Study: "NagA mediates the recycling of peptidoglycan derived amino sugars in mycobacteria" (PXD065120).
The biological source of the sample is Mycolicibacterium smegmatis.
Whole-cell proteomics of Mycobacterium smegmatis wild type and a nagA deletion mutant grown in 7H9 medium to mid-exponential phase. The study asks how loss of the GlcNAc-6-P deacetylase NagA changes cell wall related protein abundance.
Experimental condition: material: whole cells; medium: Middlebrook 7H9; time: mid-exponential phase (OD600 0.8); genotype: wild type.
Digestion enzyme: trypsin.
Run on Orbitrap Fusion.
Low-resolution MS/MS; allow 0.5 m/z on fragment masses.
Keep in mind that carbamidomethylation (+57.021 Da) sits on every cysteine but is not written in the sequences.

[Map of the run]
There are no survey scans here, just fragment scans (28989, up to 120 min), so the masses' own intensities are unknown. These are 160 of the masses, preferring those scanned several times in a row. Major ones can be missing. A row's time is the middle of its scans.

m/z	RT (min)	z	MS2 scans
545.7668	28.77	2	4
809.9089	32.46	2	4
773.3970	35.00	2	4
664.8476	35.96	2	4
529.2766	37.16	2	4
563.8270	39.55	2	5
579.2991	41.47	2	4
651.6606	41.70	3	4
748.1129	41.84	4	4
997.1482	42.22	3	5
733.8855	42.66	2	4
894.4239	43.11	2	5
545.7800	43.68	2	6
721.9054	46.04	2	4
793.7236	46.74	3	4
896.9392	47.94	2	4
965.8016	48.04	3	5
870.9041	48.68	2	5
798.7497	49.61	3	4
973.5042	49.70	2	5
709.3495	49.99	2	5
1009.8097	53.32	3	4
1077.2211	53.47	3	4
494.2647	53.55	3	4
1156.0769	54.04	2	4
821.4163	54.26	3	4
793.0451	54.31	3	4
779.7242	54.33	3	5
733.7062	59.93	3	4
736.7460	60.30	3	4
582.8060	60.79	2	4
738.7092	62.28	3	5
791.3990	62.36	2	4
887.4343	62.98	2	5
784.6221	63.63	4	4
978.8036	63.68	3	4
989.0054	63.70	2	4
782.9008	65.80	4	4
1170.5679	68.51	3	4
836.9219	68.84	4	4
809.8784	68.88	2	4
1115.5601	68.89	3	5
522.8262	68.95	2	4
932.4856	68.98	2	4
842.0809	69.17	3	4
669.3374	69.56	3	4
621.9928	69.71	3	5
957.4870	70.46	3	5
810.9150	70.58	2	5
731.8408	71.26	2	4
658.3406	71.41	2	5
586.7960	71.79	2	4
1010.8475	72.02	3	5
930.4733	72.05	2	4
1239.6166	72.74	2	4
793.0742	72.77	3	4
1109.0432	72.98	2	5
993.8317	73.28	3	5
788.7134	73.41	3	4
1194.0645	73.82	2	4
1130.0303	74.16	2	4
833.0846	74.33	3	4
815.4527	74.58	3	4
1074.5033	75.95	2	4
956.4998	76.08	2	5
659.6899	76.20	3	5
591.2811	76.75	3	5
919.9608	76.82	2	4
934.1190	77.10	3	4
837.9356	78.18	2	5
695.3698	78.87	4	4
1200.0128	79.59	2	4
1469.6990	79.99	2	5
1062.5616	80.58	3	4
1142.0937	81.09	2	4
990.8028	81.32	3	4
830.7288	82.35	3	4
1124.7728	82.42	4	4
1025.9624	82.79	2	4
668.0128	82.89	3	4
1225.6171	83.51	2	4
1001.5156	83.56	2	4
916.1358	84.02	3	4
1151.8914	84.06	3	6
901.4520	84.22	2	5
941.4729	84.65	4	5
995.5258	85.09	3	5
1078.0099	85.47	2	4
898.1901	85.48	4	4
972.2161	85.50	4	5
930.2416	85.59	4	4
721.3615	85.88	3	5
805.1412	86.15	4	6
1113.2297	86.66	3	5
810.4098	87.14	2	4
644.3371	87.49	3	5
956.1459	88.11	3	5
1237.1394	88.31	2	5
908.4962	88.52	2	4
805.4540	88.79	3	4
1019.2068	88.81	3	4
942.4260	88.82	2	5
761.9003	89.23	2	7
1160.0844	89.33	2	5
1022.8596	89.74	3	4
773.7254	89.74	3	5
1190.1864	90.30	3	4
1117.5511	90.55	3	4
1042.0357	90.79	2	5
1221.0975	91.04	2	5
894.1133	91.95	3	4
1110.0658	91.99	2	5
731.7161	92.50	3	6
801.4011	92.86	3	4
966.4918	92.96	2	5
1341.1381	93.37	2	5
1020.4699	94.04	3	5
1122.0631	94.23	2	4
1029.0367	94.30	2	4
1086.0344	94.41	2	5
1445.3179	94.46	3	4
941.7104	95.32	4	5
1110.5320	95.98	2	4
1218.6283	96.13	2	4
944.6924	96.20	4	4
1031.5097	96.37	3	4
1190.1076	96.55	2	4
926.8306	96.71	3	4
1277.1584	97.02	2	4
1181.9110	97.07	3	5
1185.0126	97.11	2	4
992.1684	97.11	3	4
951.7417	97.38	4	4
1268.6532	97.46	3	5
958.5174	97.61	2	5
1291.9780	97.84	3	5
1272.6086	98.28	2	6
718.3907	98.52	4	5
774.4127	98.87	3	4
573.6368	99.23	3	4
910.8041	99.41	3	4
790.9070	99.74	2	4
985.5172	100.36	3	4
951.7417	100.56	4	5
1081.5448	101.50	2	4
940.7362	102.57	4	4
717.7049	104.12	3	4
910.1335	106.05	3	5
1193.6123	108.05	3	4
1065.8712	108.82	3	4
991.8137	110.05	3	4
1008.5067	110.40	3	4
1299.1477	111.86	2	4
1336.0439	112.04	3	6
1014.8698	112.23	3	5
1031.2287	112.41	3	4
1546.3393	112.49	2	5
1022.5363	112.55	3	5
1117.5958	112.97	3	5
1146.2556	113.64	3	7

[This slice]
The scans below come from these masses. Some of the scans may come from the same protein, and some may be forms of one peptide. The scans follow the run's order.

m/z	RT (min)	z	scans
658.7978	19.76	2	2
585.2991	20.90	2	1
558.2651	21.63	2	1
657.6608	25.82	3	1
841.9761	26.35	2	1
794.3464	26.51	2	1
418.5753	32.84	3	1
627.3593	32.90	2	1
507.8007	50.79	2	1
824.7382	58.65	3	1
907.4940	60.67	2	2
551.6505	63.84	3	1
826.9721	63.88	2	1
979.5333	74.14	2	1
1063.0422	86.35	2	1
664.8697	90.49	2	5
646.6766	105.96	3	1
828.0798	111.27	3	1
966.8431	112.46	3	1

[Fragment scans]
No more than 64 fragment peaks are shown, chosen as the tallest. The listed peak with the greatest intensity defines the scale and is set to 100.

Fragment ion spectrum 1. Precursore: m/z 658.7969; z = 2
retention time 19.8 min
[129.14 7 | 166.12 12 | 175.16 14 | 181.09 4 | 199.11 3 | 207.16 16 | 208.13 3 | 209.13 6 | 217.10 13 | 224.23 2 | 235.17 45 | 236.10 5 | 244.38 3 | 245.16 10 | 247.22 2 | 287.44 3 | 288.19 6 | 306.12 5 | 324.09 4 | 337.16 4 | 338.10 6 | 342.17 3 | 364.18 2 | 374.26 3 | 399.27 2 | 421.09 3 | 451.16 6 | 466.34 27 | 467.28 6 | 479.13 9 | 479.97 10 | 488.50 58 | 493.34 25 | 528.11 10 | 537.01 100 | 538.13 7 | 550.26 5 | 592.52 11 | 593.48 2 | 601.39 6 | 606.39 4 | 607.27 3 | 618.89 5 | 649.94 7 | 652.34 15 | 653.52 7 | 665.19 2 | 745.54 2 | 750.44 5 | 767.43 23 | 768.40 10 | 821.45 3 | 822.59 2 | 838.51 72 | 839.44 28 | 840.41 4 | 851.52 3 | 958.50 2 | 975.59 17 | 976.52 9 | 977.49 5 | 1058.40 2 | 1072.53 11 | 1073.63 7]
Possible sequences:
1. DEPHADADKYR, probability 0.99
What each peak is: 175.16 y1, 217.10 a2, 245.16 b2, 324.09 b3-H2O, 338.10 y2, 342.17 b3, 451.16 a4, 466.34 y3, 467.28 y3 isotope, 479.13 b4, 488.50 y8²⁺, 537.01 y9²⁺, 550.26 b5, 592.52 y10-H2O²⁺, 601.39 y10²⁺, 649.94 p-H2O²⁺, 652.34 y5, 653.52 y5 isotope, 665.19 b6, 750.44 y6-NH3, 767.43 y6, 768.40 y6 isotope, 821.45 y7-NH3, 822.59 y7-NH3 isotope, 838.51 y7, 839.44 y7 isotope, 851.52 b8, 958.50 y8-NH3, 975.59 y8, 976.52 y8 isotope, 1072.53 y9, 1073.63 y9 isotope

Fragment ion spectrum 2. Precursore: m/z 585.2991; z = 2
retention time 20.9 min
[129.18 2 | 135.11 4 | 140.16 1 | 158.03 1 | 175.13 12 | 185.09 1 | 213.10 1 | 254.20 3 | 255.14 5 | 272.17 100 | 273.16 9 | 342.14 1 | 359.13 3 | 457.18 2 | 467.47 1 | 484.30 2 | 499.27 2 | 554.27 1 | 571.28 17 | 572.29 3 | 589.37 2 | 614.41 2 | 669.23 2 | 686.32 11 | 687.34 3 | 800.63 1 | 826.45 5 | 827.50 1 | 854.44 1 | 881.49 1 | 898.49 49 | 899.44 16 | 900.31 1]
Possible sequences:
1. LVDSRDPDPR, probability 0.99
What each peak is: 175.13 y1, 254.20 y2-H2O, 255.14 y2-NH3, 272.17 y2, 484.30 y4, 571.28 b5, 572.29 b5 isotope, 686.32 b6, 687.34 b6 isotope, 898.49 b8, 899.44 b8 isotope

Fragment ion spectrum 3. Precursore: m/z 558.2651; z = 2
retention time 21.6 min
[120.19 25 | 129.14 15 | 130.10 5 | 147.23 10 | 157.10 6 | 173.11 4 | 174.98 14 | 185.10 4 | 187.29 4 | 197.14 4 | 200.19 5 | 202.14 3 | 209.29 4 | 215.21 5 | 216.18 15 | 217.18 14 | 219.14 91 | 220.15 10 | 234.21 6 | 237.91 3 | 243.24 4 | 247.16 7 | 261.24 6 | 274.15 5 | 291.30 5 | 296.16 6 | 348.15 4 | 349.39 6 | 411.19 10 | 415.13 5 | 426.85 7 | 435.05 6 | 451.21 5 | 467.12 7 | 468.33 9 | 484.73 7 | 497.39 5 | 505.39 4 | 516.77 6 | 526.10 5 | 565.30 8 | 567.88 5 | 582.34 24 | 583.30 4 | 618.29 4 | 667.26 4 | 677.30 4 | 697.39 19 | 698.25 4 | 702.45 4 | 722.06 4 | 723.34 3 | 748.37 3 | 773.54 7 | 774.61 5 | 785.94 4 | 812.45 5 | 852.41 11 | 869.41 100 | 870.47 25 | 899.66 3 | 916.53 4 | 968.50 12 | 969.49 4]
Possible sequences:
1. FVGDDNGHVR, probability 0.99
What each peak is: 157.10 y1-H2O, 174.98 y1, 219.14 a2, 247.16 b2, 274.15 y2, 411.19 y3, 468.33 y4, 484.73 y9²⁺, 565.30 y5-NH3, 582.34 y5, 583.30 y5 isotope, 677.30 a7, 697.39 y6, 698.25 y6 isotope, 812.45 y7, 852.41 y8-NH3, 869.41 y8, 870.47 y8 isotope, 968.50 y9, 969.49 y9 isotope

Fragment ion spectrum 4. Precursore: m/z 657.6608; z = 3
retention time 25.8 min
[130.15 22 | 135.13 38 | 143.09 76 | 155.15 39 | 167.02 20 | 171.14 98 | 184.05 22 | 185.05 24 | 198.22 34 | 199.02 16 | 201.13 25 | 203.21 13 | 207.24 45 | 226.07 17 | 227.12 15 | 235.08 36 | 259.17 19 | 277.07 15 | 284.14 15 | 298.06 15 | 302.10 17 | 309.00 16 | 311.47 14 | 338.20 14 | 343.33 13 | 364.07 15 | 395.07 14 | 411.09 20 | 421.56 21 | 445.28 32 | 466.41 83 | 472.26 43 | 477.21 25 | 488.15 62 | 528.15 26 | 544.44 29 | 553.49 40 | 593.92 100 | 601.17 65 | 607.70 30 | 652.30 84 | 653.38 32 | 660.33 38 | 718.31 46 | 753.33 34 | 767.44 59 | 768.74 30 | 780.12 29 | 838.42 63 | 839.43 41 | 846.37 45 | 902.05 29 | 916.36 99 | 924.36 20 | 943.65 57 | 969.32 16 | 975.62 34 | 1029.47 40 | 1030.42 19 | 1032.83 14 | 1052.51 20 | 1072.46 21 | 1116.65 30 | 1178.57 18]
Against scan 1, this peptide measures about 654.38 Da heavier. The peaks in common include that scan's y2, y3, y5, y6, y7, y8, y8²⁺ and y9.
Possible sequences:
1. GIINTRDEPHADADKYR, probability 0.99
What each peak is: 143.09 a2, 171.14 b2, 284.14 b3, 338.20 y2, 466.41 y3, 488.15 y8²⁺, 601.17 y15³⁺ or y10²⁺, 652.30 y5, 653.38 y5 isotope, 660.33 b12²⁺, 753.33 b14²⁺, 767.44 y6, 838.42 y7, 839.43 y7 isotope, 975.62 y8, 1072.46 y9

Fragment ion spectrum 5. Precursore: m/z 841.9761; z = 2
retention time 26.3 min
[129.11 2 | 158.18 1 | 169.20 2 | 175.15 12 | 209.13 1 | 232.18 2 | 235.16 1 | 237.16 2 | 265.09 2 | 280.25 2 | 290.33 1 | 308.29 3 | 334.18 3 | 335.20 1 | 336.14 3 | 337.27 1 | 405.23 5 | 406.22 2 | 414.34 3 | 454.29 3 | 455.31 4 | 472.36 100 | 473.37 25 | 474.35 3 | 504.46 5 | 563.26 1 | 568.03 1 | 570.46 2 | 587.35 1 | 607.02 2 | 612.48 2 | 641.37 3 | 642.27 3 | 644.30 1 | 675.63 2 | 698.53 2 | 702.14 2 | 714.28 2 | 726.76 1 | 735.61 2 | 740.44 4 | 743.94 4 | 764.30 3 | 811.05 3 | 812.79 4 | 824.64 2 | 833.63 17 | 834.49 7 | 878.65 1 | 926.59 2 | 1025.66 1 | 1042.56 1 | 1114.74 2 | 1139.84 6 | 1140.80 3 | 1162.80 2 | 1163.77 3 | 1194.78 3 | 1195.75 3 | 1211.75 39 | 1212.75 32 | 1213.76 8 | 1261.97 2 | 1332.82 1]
Possible sequences:
1. PVHAVHVISRDPSLR, probability 0.99
What each peak is: 175.15 y1, 334.18 b3, 405.23 b4, 454.29 y4-H2O, 455.31 y4-NH3, 472.36 y4, 473.37 y4 isotope, 504.46 b5, 587.35 y5, 641.37 b6, 740.44 b7, 743.94 y13²⁺, 1162.80 y10-NH3, 1194.78 b11-NH3, 1195.75 b11-NH3 isotope, 1211.75 b11, 1212.75 b11 isotope

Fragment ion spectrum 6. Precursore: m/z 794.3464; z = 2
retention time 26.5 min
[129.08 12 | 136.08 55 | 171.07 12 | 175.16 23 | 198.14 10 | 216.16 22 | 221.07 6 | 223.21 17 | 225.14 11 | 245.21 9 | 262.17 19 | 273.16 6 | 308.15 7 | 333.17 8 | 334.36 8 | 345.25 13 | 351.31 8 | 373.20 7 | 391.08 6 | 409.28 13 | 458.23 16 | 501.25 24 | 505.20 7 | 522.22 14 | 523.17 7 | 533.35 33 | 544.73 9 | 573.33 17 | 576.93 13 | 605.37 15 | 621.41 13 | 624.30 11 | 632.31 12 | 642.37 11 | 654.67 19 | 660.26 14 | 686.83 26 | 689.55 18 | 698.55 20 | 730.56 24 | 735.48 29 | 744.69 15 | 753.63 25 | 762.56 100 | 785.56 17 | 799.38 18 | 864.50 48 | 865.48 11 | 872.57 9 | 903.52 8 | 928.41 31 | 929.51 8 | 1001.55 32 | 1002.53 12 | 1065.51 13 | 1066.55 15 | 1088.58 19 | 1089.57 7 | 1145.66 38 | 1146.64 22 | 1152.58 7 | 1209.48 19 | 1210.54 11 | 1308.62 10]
Possible sequences:
1. GASYGSHENYLM(+15.99)SR, probability 0.99
What each peak is: 129.08 b2, 136.08 imm Y, 175.16 y1, 198.14 b3-H2O, 216.16 b3, 245.21 y2-NH3, 262.17 y2, 351.31 a4, 391.08 y3-H2O, 409.28 y3, 505.20 b6-H2O, 522.22 y4, 533.35 y8²⁺, 576.93 y9²⁺, 605.37 y10²⁺, 632.31 a7, 642.37 b7-H2O, 660.26 b7, 686.83 y11²⁺, 730.56 y12²⁺, 785.56 p-H2O²⁺, 799.38 y6, 903.52 b9, 928.41 y7, 929.51 y7 isotope, 1065.51 y8, 1066.55 b10, 1152.58 y9, 1209.48 y10, 1210.54 y10 isotope, 1308.62 b12-H2O

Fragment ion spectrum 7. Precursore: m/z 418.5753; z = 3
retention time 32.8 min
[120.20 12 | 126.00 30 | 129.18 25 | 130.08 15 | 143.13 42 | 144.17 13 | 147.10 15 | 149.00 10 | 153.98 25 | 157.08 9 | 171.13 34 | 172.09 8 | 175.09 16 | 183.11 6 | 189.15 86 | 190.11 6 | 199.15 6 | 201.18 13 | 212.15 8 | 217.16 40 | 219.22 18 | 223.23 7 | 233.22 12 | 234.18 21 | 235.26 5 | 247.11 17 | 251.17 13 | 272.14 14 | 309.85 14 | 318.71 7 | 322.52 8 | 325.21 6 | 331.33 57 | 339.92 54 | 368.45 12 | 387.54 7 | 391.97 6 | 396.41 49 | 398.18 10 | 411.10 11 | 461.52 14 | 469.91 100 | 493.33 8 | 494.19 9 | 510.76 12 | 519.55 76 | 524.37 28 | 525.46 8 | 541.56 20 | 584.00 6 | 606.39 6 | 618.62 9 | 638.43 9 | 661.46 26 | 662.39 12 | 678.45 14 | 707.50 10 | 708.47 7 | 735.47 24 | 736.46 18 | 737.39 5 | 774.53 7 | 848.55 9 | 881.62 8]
Possible sequences:
1. SEVFIHLRPR, probability 0.99
What each peak is: 120.20 imm F, 157.08 y1-H2O, 175.09 y1, 189.15 a2, 199.15 b2-H2O, 217.16 b2, 272.14 y2, 339.92 y5²⁺, 396.41 y6²⁺, 469.91 y7²⁺, 519.55 y8²⁺, 524.37 y4-NH3, 525.46 y4-NH3 isotope, 541.56 y4, 584.00 y9²⁺, 678.45 y5, 774.53 y6-NH3

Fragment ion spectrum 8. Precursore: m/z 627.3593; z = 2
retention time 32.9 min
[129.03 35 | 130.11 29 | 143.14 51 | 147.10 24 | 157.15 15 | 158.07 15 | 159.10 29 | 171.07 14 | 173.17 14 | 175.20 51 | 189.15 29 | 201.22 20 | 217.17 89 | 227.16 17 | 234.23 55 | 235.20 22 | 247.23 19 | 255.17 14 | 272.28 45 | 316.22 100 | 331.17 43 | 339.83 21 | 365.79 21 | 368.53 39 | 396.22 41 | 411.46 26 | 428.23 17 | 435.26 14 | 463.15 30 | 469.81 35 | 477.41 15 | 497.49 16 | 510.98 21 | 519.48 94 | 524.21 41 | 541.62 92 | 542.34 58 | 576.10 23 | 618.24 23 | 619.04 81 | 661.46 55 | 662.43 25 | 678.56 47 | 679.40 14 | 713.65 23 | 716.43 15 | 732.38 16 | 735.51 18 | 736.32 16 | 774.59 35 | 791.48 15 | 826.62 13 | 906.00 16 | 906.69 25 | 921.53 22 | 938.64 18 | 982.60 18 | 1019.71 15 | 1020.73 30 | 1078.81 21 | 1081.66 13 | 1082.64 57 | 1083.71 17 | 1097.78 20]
The same neutral mass as scan 7, in a different charge state and at about the same time. The peaks in common include that scan's y1, y2, y4, y5, y5²⁺, y6²⁺, y7²⁺ and y8²⁺.
Possible sequences:
1. SEVFIHLRPR, probability 0.99
What each peak is: 157.15 y1-H2O, 175.20 y1, 189.15 a2, 217.17 b2, 272.28 y2, 316.22 b3, 339.83 y5²⁺, 396.22 y6²⁺, 428.23 y3, 435.26 a4, 463.15 b4, 469.81 y7²⁺, 519.48 y8²⁺, 541.62 y4, 678.56 y5, 679.40 y5 isotope, 791.48 y6, 826.62 b7, 938.64 y7, 982.60 b8, 1019.71 y8-H2O

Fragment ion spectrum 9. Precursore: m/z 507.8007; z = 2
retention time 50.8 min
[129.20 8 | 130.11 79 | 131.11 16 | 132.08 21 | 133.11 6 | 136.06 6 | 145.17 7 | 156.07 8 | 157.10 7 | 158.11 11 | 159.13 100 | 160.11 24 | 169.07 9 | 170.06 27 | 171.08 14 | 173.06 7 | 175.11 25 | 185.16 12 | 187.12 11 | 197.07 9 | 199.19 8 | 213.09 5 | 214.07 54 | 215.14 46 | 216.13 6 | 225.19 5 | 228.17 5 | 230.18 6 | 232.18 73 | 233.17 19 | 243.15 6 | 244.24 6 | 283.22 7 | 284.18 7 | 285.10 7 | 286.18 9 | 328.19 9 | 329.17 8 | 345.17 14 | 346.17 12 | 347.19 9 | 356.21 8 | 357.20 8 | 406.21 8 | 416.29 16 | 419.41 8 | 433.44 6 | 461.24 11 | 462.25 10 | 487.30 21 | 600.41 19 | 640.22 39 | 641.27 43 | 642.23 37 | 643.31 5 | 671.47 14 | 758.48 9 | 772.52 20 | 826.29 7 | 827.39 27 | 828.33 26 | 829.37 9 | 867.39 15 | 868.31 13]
Possible sequences:
1. ELTALALQR, probability 0.99
What each peak is: 158.11 y1-NH3, 175.11 y1, 225.19 b2-H2O, 243.15 b2, 285.10 y2-H2O, 286.18 y2-NH3, 416.29 y3, 487.30 y4, 600.41 y5, 671.47 y6, 772.52 y7

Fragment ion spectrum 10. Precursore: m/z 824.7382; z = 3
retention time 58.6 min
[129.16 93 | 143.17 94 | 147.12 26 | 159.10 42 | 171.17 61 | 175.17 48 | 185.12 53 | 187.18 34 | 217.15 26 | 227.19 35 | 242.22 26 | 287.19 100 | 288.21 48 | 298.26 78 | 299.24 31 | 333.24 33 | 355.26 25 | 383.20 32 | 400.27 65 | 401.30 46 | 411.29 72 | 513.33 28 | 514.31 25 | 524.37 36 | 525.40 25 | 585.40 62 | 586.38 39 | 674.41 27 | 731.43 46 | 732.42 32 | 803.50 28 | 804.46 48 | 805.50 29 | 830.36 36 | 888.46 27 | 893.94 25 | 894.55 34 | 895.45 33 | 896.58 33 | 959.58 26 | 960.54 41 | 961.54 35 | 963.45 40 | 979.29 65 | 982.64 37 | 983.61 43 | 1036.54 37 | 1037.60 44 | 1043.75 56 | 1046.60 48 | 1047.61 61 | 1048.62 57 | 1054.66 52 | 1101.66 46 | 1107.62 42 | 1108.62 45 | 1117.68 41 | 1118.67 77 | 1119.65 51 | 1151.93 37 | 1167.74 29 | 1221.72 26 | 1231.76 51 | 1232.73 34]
Possible sequences:
1. GLTDEGLGAHLFLGKGEENSGGADK, probability 0.90
What each peak is: 129.16 y1-H2O, 143.17 a2, 147.12 y1, 171.17 b2, 333.24 y3, 830.36 y16²⁺, 888.46 y9-H2O, 893.94 y18²⁺, 963.45 y10, 979.29 y20²⁺, 1043.75 y21²⁺, 1151.93 y23²⁺

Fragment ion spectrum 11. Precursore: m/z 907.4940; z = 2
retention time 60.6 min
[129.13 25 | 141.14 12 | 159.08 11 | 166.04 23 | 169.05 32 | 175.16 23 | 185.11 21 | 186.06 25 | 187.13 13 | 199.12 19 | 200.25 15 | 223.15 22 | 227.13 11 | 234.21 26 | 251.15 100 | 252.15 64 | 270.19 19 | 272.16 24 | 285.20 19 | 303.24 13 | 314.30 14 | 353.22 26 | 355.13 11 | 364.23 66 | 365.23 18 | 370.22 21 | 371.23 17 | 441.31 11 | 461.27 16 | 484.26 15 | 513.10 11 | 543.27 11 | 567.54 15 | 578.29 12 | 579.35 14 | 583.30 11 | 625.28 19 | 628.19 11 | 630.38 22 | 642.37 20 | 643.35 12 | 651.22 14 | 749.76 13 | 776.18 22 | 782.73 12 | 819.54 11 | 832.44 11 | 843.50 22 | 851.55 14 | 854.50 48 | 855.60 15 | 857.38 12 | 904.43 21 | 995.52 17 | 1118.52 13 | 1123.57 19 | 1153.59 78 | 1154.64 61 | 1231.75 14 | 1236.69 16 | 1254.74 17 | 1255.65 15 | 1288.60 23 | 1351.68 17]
Possible sequences:
1. LHLVDLQYSDVRLDK, probability 0.99
What each peak is: 129.13 y1-H2O, 223.15 a2, 251.15 b2, 364.23 b3, 365.23 b3 isotope, 578.29 b5, 630.38 y5, 782.73 y13²⁺, 819.54 b7, 832.44 y7, 995.52 y8, 1123.57 y9, 1236.69 y10, 1351.68 y11

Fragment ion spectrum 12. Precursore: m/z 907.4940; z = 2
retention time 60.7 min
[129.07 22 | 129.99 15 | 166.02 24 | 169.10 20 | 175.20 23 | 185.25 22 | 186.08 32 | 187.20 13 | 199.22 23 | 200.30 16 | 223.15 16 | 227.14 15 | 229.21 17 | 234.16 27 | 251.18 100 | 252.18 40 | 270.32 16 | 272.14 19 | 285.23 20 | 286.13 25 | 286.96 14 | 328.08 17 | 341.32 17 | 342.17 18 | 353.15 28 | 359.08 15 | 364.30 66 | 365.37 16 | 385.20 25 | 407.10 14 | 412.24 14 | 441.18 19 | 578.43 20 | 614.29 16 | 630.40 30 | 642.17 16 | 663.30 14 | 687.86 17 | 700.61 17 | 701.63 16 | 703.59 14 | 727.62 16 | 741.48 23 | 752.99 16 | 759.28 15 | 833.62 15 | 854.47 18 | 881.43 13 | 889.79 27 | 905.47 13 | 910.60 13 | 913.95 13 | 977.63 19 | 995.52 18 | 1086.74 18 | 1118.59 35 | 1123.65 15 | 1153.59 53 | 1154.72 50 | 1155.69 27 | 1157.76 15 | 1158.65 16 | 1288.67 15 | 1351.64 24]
The same precursor as scan 11 and at about the same time. Shared peaks include that scan's b2, b3, b5, y5, y8, y9 and y11.
Possible sequences:
1. LHLVDLQYSDVRLDK, probability 0.99
What each peak is: 129.07 y1-H2O, 223.15 a2, 251.18 b2, 364.30 b3, 365.37 b3 isotope, 578.43 b5, 630.40 y5, 995.52 y8, 1123.65 y9, 1351.64 y11

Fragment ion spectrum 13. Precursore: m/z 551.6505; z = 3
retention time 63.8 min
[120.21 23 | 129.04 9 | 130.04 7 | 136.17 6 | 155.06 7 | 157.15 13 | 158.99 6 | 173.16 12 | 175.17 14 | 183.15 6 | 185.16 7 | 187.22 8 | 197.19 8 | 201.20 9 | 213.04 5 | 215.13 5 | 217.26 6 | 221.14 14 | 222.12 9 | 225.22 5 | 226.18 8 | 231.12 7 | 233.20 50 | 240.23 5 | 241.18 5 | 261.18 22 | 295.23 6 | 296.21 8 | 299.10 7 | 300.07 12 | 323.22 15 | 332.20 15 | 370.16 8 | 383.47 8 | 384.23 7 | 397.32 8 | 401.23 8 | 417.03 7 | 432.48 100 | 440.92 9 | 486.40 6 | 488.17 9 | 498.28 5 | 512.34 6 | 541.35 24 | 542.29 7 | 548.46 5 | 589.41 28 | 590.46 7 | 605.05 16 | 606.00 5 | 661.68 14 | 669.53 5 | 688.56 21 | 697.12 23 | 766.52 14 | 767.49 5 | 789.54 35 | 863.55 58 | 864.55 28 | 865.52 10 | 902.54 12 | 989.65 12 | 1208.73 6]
Possible sequences:
1. LFALDTEPPKPGLVR, probability 0.99
What each peak is: 120.21 imm F, 157.15 y1-H2O, 175.17 y1, 233.20 a2, 261.18 b2, 332.20 b3, 432.48 y8²⁺, 541.35 y5, 605.05 y11²⁺, 661.68 y12²⁺, 669.53 y6, 697.12 y13²⁺, 766.52 y7, 767.49 y7 isotope, 863.55 y8, 864.55 y8 isotope, 1208.73 y11

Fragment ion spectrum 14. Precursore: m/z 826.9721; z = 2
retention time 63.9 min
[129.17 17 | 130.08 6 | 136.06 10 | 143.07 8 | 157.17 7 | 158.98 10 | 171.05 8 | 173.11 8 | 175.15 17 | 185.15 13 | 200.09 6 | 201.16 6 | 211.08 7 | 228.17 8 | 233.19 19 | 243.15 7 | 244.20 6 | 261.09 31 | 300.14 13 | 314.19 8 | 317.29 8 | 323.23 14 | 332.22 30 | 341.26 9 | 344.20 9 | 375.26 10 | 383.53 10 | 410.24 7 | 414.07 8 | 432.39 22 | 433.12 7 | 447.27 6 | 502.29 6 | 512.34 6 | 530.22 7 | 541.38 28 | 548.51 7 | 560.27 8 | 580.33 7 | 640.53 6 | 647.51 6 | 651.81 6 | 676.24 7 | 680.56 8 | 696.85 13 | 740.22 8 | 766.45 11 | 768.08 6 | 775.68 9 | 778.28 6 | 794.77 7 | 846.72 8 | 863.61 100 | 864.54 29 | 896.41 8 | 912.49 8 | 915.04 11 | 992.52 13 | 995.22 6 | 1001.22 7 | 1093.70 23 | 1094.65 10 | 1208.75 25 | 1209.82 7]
The same neutral mass as scan 13, in a different charge state and at about the same time. Shared peaks include that scan's b3, y1, y5, y7, y8, y8²⁺, y11 and y13²⁺.
Possible sequences:
1. LFALDTEPPKPGLVR, probability 0.99
What each peak is: 157.17 y1-H2O, 175.15 y1, 233.19 a2, 243.15 b2-H2O, 261.09 b2, 314.19 b3-H2O, 332.22 b3, 432.39 y8²⁺, 541.38 y5, 560.27 b5, 696.85 y13²⁺, 766.45 y7, 863.61 y8, 864.54 y8 isotope, 992.52 y9, 1093.70 y10, 1208.75 y11

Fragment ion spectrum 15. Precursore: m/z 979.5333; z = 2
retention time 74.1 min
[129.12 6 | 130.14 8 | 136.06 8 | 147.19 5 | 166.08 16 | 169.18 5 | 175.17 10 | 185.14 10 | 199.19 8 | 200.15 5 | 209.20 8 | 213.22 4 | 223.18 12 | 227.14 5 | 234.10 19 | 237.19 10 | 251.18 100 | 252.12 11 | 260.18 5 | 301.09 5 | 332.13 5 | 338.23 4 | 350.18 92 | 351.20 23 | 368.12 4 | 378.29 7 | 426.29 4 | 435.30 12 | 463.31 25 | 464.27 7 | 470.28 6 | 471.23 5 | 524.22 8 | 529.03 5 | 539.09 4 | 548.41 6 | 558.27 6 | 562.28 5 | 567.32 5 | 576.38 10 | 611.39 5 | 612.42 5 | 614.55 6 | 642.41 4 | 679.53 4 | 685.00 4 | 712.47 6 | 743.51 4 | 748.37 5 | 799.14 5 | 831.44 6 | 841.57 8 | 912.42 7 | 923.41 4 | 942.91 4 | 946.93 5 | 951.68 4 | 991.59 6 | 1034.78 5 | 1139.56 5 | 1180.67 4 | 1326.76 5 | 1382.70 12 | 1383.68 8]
Possible sequences:
1. LHVIIGDANLAETSTYLK, probability 0.99
What each peak is: 129.12 y1-H2O, 130.14 y1-NH3, 136.06 imm Y, 147.19 y1, 223.18 a2, 234.10 b2-NH3, 251.18 b2, 260.18 y2, 332.13 b3-H2O, 350.18 b3, 351.20 b3 isotope, 435.30 a4, 463.31 b4, 464.27 b4 isotope, 524.22 y4, 548.41 a5, 576.38 b5, 611.39 y5, 712.47 y6, 841.57 y7, 912.42 y8, 1139.56 y10, 1382.70 y13, 1383.68 y13 isotope

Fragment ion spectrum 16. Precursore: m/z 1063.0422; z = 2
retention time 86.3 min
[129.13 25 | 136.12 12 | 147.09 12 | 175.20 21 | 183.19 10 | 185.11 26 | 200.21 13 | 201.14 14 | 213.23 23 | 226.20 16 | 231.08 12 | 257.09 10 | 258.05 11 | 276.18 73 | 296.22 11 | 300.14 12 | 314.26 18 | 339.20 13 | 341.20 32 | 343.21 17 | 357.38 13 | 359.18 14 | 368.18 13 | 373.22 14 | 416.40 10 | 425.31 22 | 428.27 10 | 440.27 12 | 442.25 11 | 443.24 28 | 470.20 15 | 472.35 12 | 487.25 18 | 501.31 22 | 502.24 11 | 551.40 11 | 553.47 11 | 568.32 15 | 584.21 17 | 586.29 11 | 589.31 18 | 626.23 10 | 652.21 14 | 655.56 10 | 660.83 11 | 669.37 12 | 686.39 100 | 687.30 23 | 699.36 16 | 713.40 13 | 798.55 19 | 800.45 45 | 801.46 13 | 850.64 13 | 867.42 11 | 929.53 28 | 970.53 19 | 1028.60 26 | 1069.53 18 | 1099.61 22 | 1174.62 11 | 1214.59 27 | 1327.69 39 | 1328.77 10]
Possible sequences:
1. LVTEQQVLDAVENPPTDTR, probability 0.99
What each peak is: 175.20 y1, 213.23 b2, 276.18 y2, 296.22 b3-H2O, 314.26 b3, 373.22 y3-H2O, 425.31 b4-H2O, 443.24 b4, 589.31 y5, 669.37 y6-NH3, 686.39 y6, 687.30 y6 isotope, 699.36 b6, 798.55 b7, 800.45 y7, 801.46 y7 isotope, 929.53 y8, 1028.60 y9, 1099.61 y10, 1214.59 y11, 1327.69 y12, 1328.77 y12 isotope

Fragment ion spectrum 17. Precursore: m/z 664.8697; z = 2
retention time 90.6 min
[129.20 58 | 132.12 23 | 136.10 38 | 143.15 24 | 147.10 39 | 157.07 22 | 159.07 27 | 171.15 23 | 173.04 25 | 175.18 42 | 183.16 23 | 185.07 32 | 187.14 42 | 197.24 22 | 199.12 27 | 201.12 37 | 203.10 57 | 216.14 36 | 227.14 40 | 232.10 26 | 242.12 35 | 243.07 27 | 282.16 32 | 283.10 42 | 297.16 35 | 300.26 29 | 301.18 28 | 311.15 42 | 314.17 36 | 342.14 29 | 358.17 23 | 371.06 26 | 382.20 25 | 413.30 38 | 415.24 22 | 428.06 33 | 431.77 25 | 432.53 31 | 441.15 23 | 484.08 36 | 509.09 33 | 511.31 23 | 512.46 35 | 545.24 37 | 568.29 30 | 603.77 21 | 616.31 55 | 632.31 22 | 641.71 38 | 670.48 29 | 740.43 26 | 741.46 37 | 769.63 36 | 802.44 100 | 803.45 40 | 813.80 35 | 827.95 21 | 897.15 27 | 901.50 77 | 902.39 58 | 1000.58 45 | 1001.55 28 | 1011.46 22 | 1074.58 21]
Possible sequences:
1. GASLVVWAIAEGR, probability 0.99
What each peak is: 129.20 b2, 157.07 y1-H2O, 159.07 imm W, 175.18 y1, 199.12 b3-NH3, 216.14 b3, 232.10 y2, 311.15 b4-H2O, 415.24 y4-NH3, 545.24 y5, 616.31 y6, 802.44 y7, 803.45 y7 isotope, 901.50 y8, 1000.58 y9, 1001.55 y9 isotope

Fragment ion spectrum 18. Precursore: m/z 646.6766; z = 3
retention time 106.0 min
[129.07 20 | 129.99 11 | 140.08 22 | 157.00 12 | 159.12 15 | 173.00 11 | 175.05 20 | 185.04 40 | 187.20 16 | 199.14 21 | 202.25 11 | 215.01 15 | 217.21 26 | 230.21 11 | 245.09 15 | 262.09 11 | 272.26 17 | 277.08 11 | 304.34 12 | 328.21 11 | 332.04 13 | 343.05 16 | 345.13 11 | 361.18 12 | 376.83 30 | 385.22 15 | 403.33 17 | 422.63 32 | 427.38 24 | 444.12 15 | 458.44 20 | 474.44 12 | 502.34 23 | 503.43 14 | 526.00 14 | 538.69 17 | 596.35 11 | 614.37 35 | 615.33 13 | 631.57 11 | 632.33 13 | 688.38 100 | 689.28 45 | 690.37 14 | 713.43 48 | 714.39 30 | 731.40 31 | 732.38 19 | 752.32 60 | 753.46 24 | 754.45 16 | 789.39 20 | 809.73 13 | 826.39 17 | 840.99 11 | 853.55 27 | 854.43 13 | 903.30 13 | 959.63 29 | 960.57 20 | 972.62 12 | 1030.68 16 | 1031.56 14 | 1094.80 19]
Possible sequences:
1. QTPFSAVIAGLTPFM(+15.99)VSR, probability 0.99
What each peak is: 175.05 y1, 230.21 b2, 262.09 y2, 328.21 y5²⁺, 361.18 y3, 376.83 y6²⁺, 427.38 y7²⁺, 458.44 b9²⁺, 474.44 b4, 614.37 b6-H2O, 615.33 b6-H2O isotope, 632.33 b6, 713.43 b7-H2O, 731.40 b7, 732.38 b7 isotope, 752.32 y6, 753.46 y6 isotope, 789.39 b15²⁺, 826.39 b8-H2O, 853.55 y7, 854.43 y7 isotope, 972.62 b10

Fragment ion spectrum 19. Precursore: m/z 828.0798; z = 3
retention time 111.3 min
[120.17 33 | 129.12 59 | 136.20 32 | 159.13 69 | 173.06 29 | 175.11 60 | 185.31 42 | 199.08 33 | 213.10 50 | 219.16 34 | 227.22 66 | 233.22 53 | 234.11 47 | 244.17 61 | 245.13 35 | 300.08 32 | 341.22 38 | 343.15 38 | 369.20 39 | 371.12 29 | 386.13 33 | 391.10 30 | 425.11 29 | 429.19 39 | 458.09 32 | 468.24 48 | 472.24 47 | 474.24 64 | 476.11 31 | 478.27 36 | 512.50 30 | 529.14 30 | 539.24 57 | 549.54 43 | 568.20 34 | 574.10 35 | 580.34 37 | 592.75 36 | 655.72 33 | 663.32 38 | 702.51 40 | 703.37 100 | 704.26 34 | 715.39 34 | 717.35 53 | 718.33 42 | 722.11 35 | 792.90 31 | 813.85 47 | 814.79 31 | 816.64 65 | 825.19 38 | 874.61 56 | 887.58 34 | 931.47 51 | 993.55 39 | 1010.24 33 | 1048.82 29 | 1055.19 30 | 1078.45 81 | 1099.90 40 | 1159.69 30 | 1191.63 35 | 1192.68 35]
Possible sequences:
1. FGADIAAASWDSVIFDLGGDSLVR, probability 0.90
What each peak is: 120.17 imm F, 159.13 imm W, 175.11 y1, 369.20 y3-H2O, 391.10 b4, 474.24 y4, 703.37 y7, 704.26 y7 isotope, 717.35 b8, 931.47 y9, 1048.82 b21²⁺, 1078.45 y10, 1191.63 y11

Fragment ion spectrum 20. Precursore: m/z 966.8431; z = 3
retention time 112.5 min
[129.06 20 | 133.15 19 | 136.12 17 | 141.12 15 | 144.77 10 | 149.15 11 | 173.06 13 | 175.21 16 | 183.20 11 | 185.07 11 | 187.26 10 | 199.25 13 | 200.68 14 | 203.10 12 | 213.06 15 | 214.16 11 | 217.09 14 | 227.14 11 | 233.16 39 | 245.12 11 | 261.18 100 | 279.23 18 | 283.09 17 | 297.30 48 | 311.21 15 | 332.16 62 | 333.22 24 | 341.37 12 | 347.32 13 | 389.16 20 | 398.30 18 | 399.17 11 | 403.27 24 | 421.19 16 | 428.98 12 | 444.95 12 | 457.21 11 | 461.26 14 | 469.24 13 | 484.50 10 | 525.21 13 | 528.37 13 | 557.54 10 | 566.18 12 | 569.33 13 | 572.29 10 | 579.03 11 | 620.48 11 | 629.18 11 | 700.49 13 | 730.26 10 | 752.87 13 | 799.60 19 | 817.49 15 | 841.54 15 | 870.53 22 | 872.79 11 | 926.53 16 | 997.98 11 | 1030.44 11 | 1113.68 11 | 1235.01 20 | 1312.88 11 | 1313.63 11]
Possible sequences:
1. FLAVPAAASWAEAATEVTEIAVFGAHLR, probability 0.90
What each peak is: 144.77 y2²⁺, 175.21 y1, 233.16 a2, 261.18 b2, 332.16 b3, 528.37 b5, 629.18 y18³⁺, 700.49 y6, 799.60 y7, 870.53 y8, 1235.01 y24²⁺, 1312.88 y12

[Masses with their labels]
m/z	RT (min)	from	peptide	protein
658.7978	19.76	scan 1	DEPHADADKYR	dop
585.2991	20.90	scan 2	LVDSRDPDPR	dop
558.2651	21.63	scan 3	FVGDDNGHVR	Glutamate synthase, NADH/nadph, small subunit (A0QXA2)
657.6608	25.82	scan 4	GIINTRDEPHADADKYR	dop
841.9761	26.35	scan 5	PVHAVHVISRDPSLR	dop
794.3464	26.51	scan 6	GASYGSHENYLM(+15.99)SR	dop
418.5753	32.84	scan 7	SEVFIHLRPR	atzF
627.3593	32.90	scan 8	SEVFIHLRPR	atzF
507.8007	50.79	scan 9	ELTALALQR	dop
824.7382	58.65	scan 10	GLTDEGLGAHLFLGKGEENSGGADK	rnc
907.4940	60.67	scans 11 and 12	LHLVDLQYSDVRLDK	dop
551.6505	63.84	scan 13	LFALDTEPPKPGLVR	atzF
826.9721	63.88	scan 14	LFALDTEPPKPGLVR	atzF
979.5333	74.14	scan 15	LHVIIGDANLAETSTYLK	dop
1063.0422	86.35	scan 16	LVTEQQVLDAVENPPTDTR	dop
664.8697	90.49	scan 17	GASLVVWAIAEGR	Glutamate synthase, NADH/nadph, small subunit (A0QXA2)
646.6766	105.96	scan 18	QTPFSAVIAGLTPFM(+15.99)VSR	dop
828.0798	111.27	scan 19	FGADIAAASWDSVIFDLGGDSLVR	dop
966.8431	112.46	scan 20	FLAVPAAASWAEAATEVTEIAVFGAHLR	atzF

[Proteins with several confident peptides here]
- Scans 1, 2, 4, 5, 6, 9, 11, 12, 15, 16, 18 and 19: 11 peptides of Pup deamidase/depupylase (dop, A0QZ49). These scans cover residues 150-181, 223-239, 241-258, 283-297, 307-315, 324-333, 384-398, 413-431 and 442-465 of its 498 residues.
- Scans 3 and 17: 2 peptides of Glutamate synthase, NADH/nadph, small subunit (MSMEG_3226, A0QXA2). These scans cover residues 366-375 and 458-470 of its 500 residues.
- Scans 7, 8, 13, 14 and 20: 3 peptides of Allophanate hydrolase (atzF, A0QUF4). These scans cover residues 18-27, 412-439 and 466-480 of its 556 residues.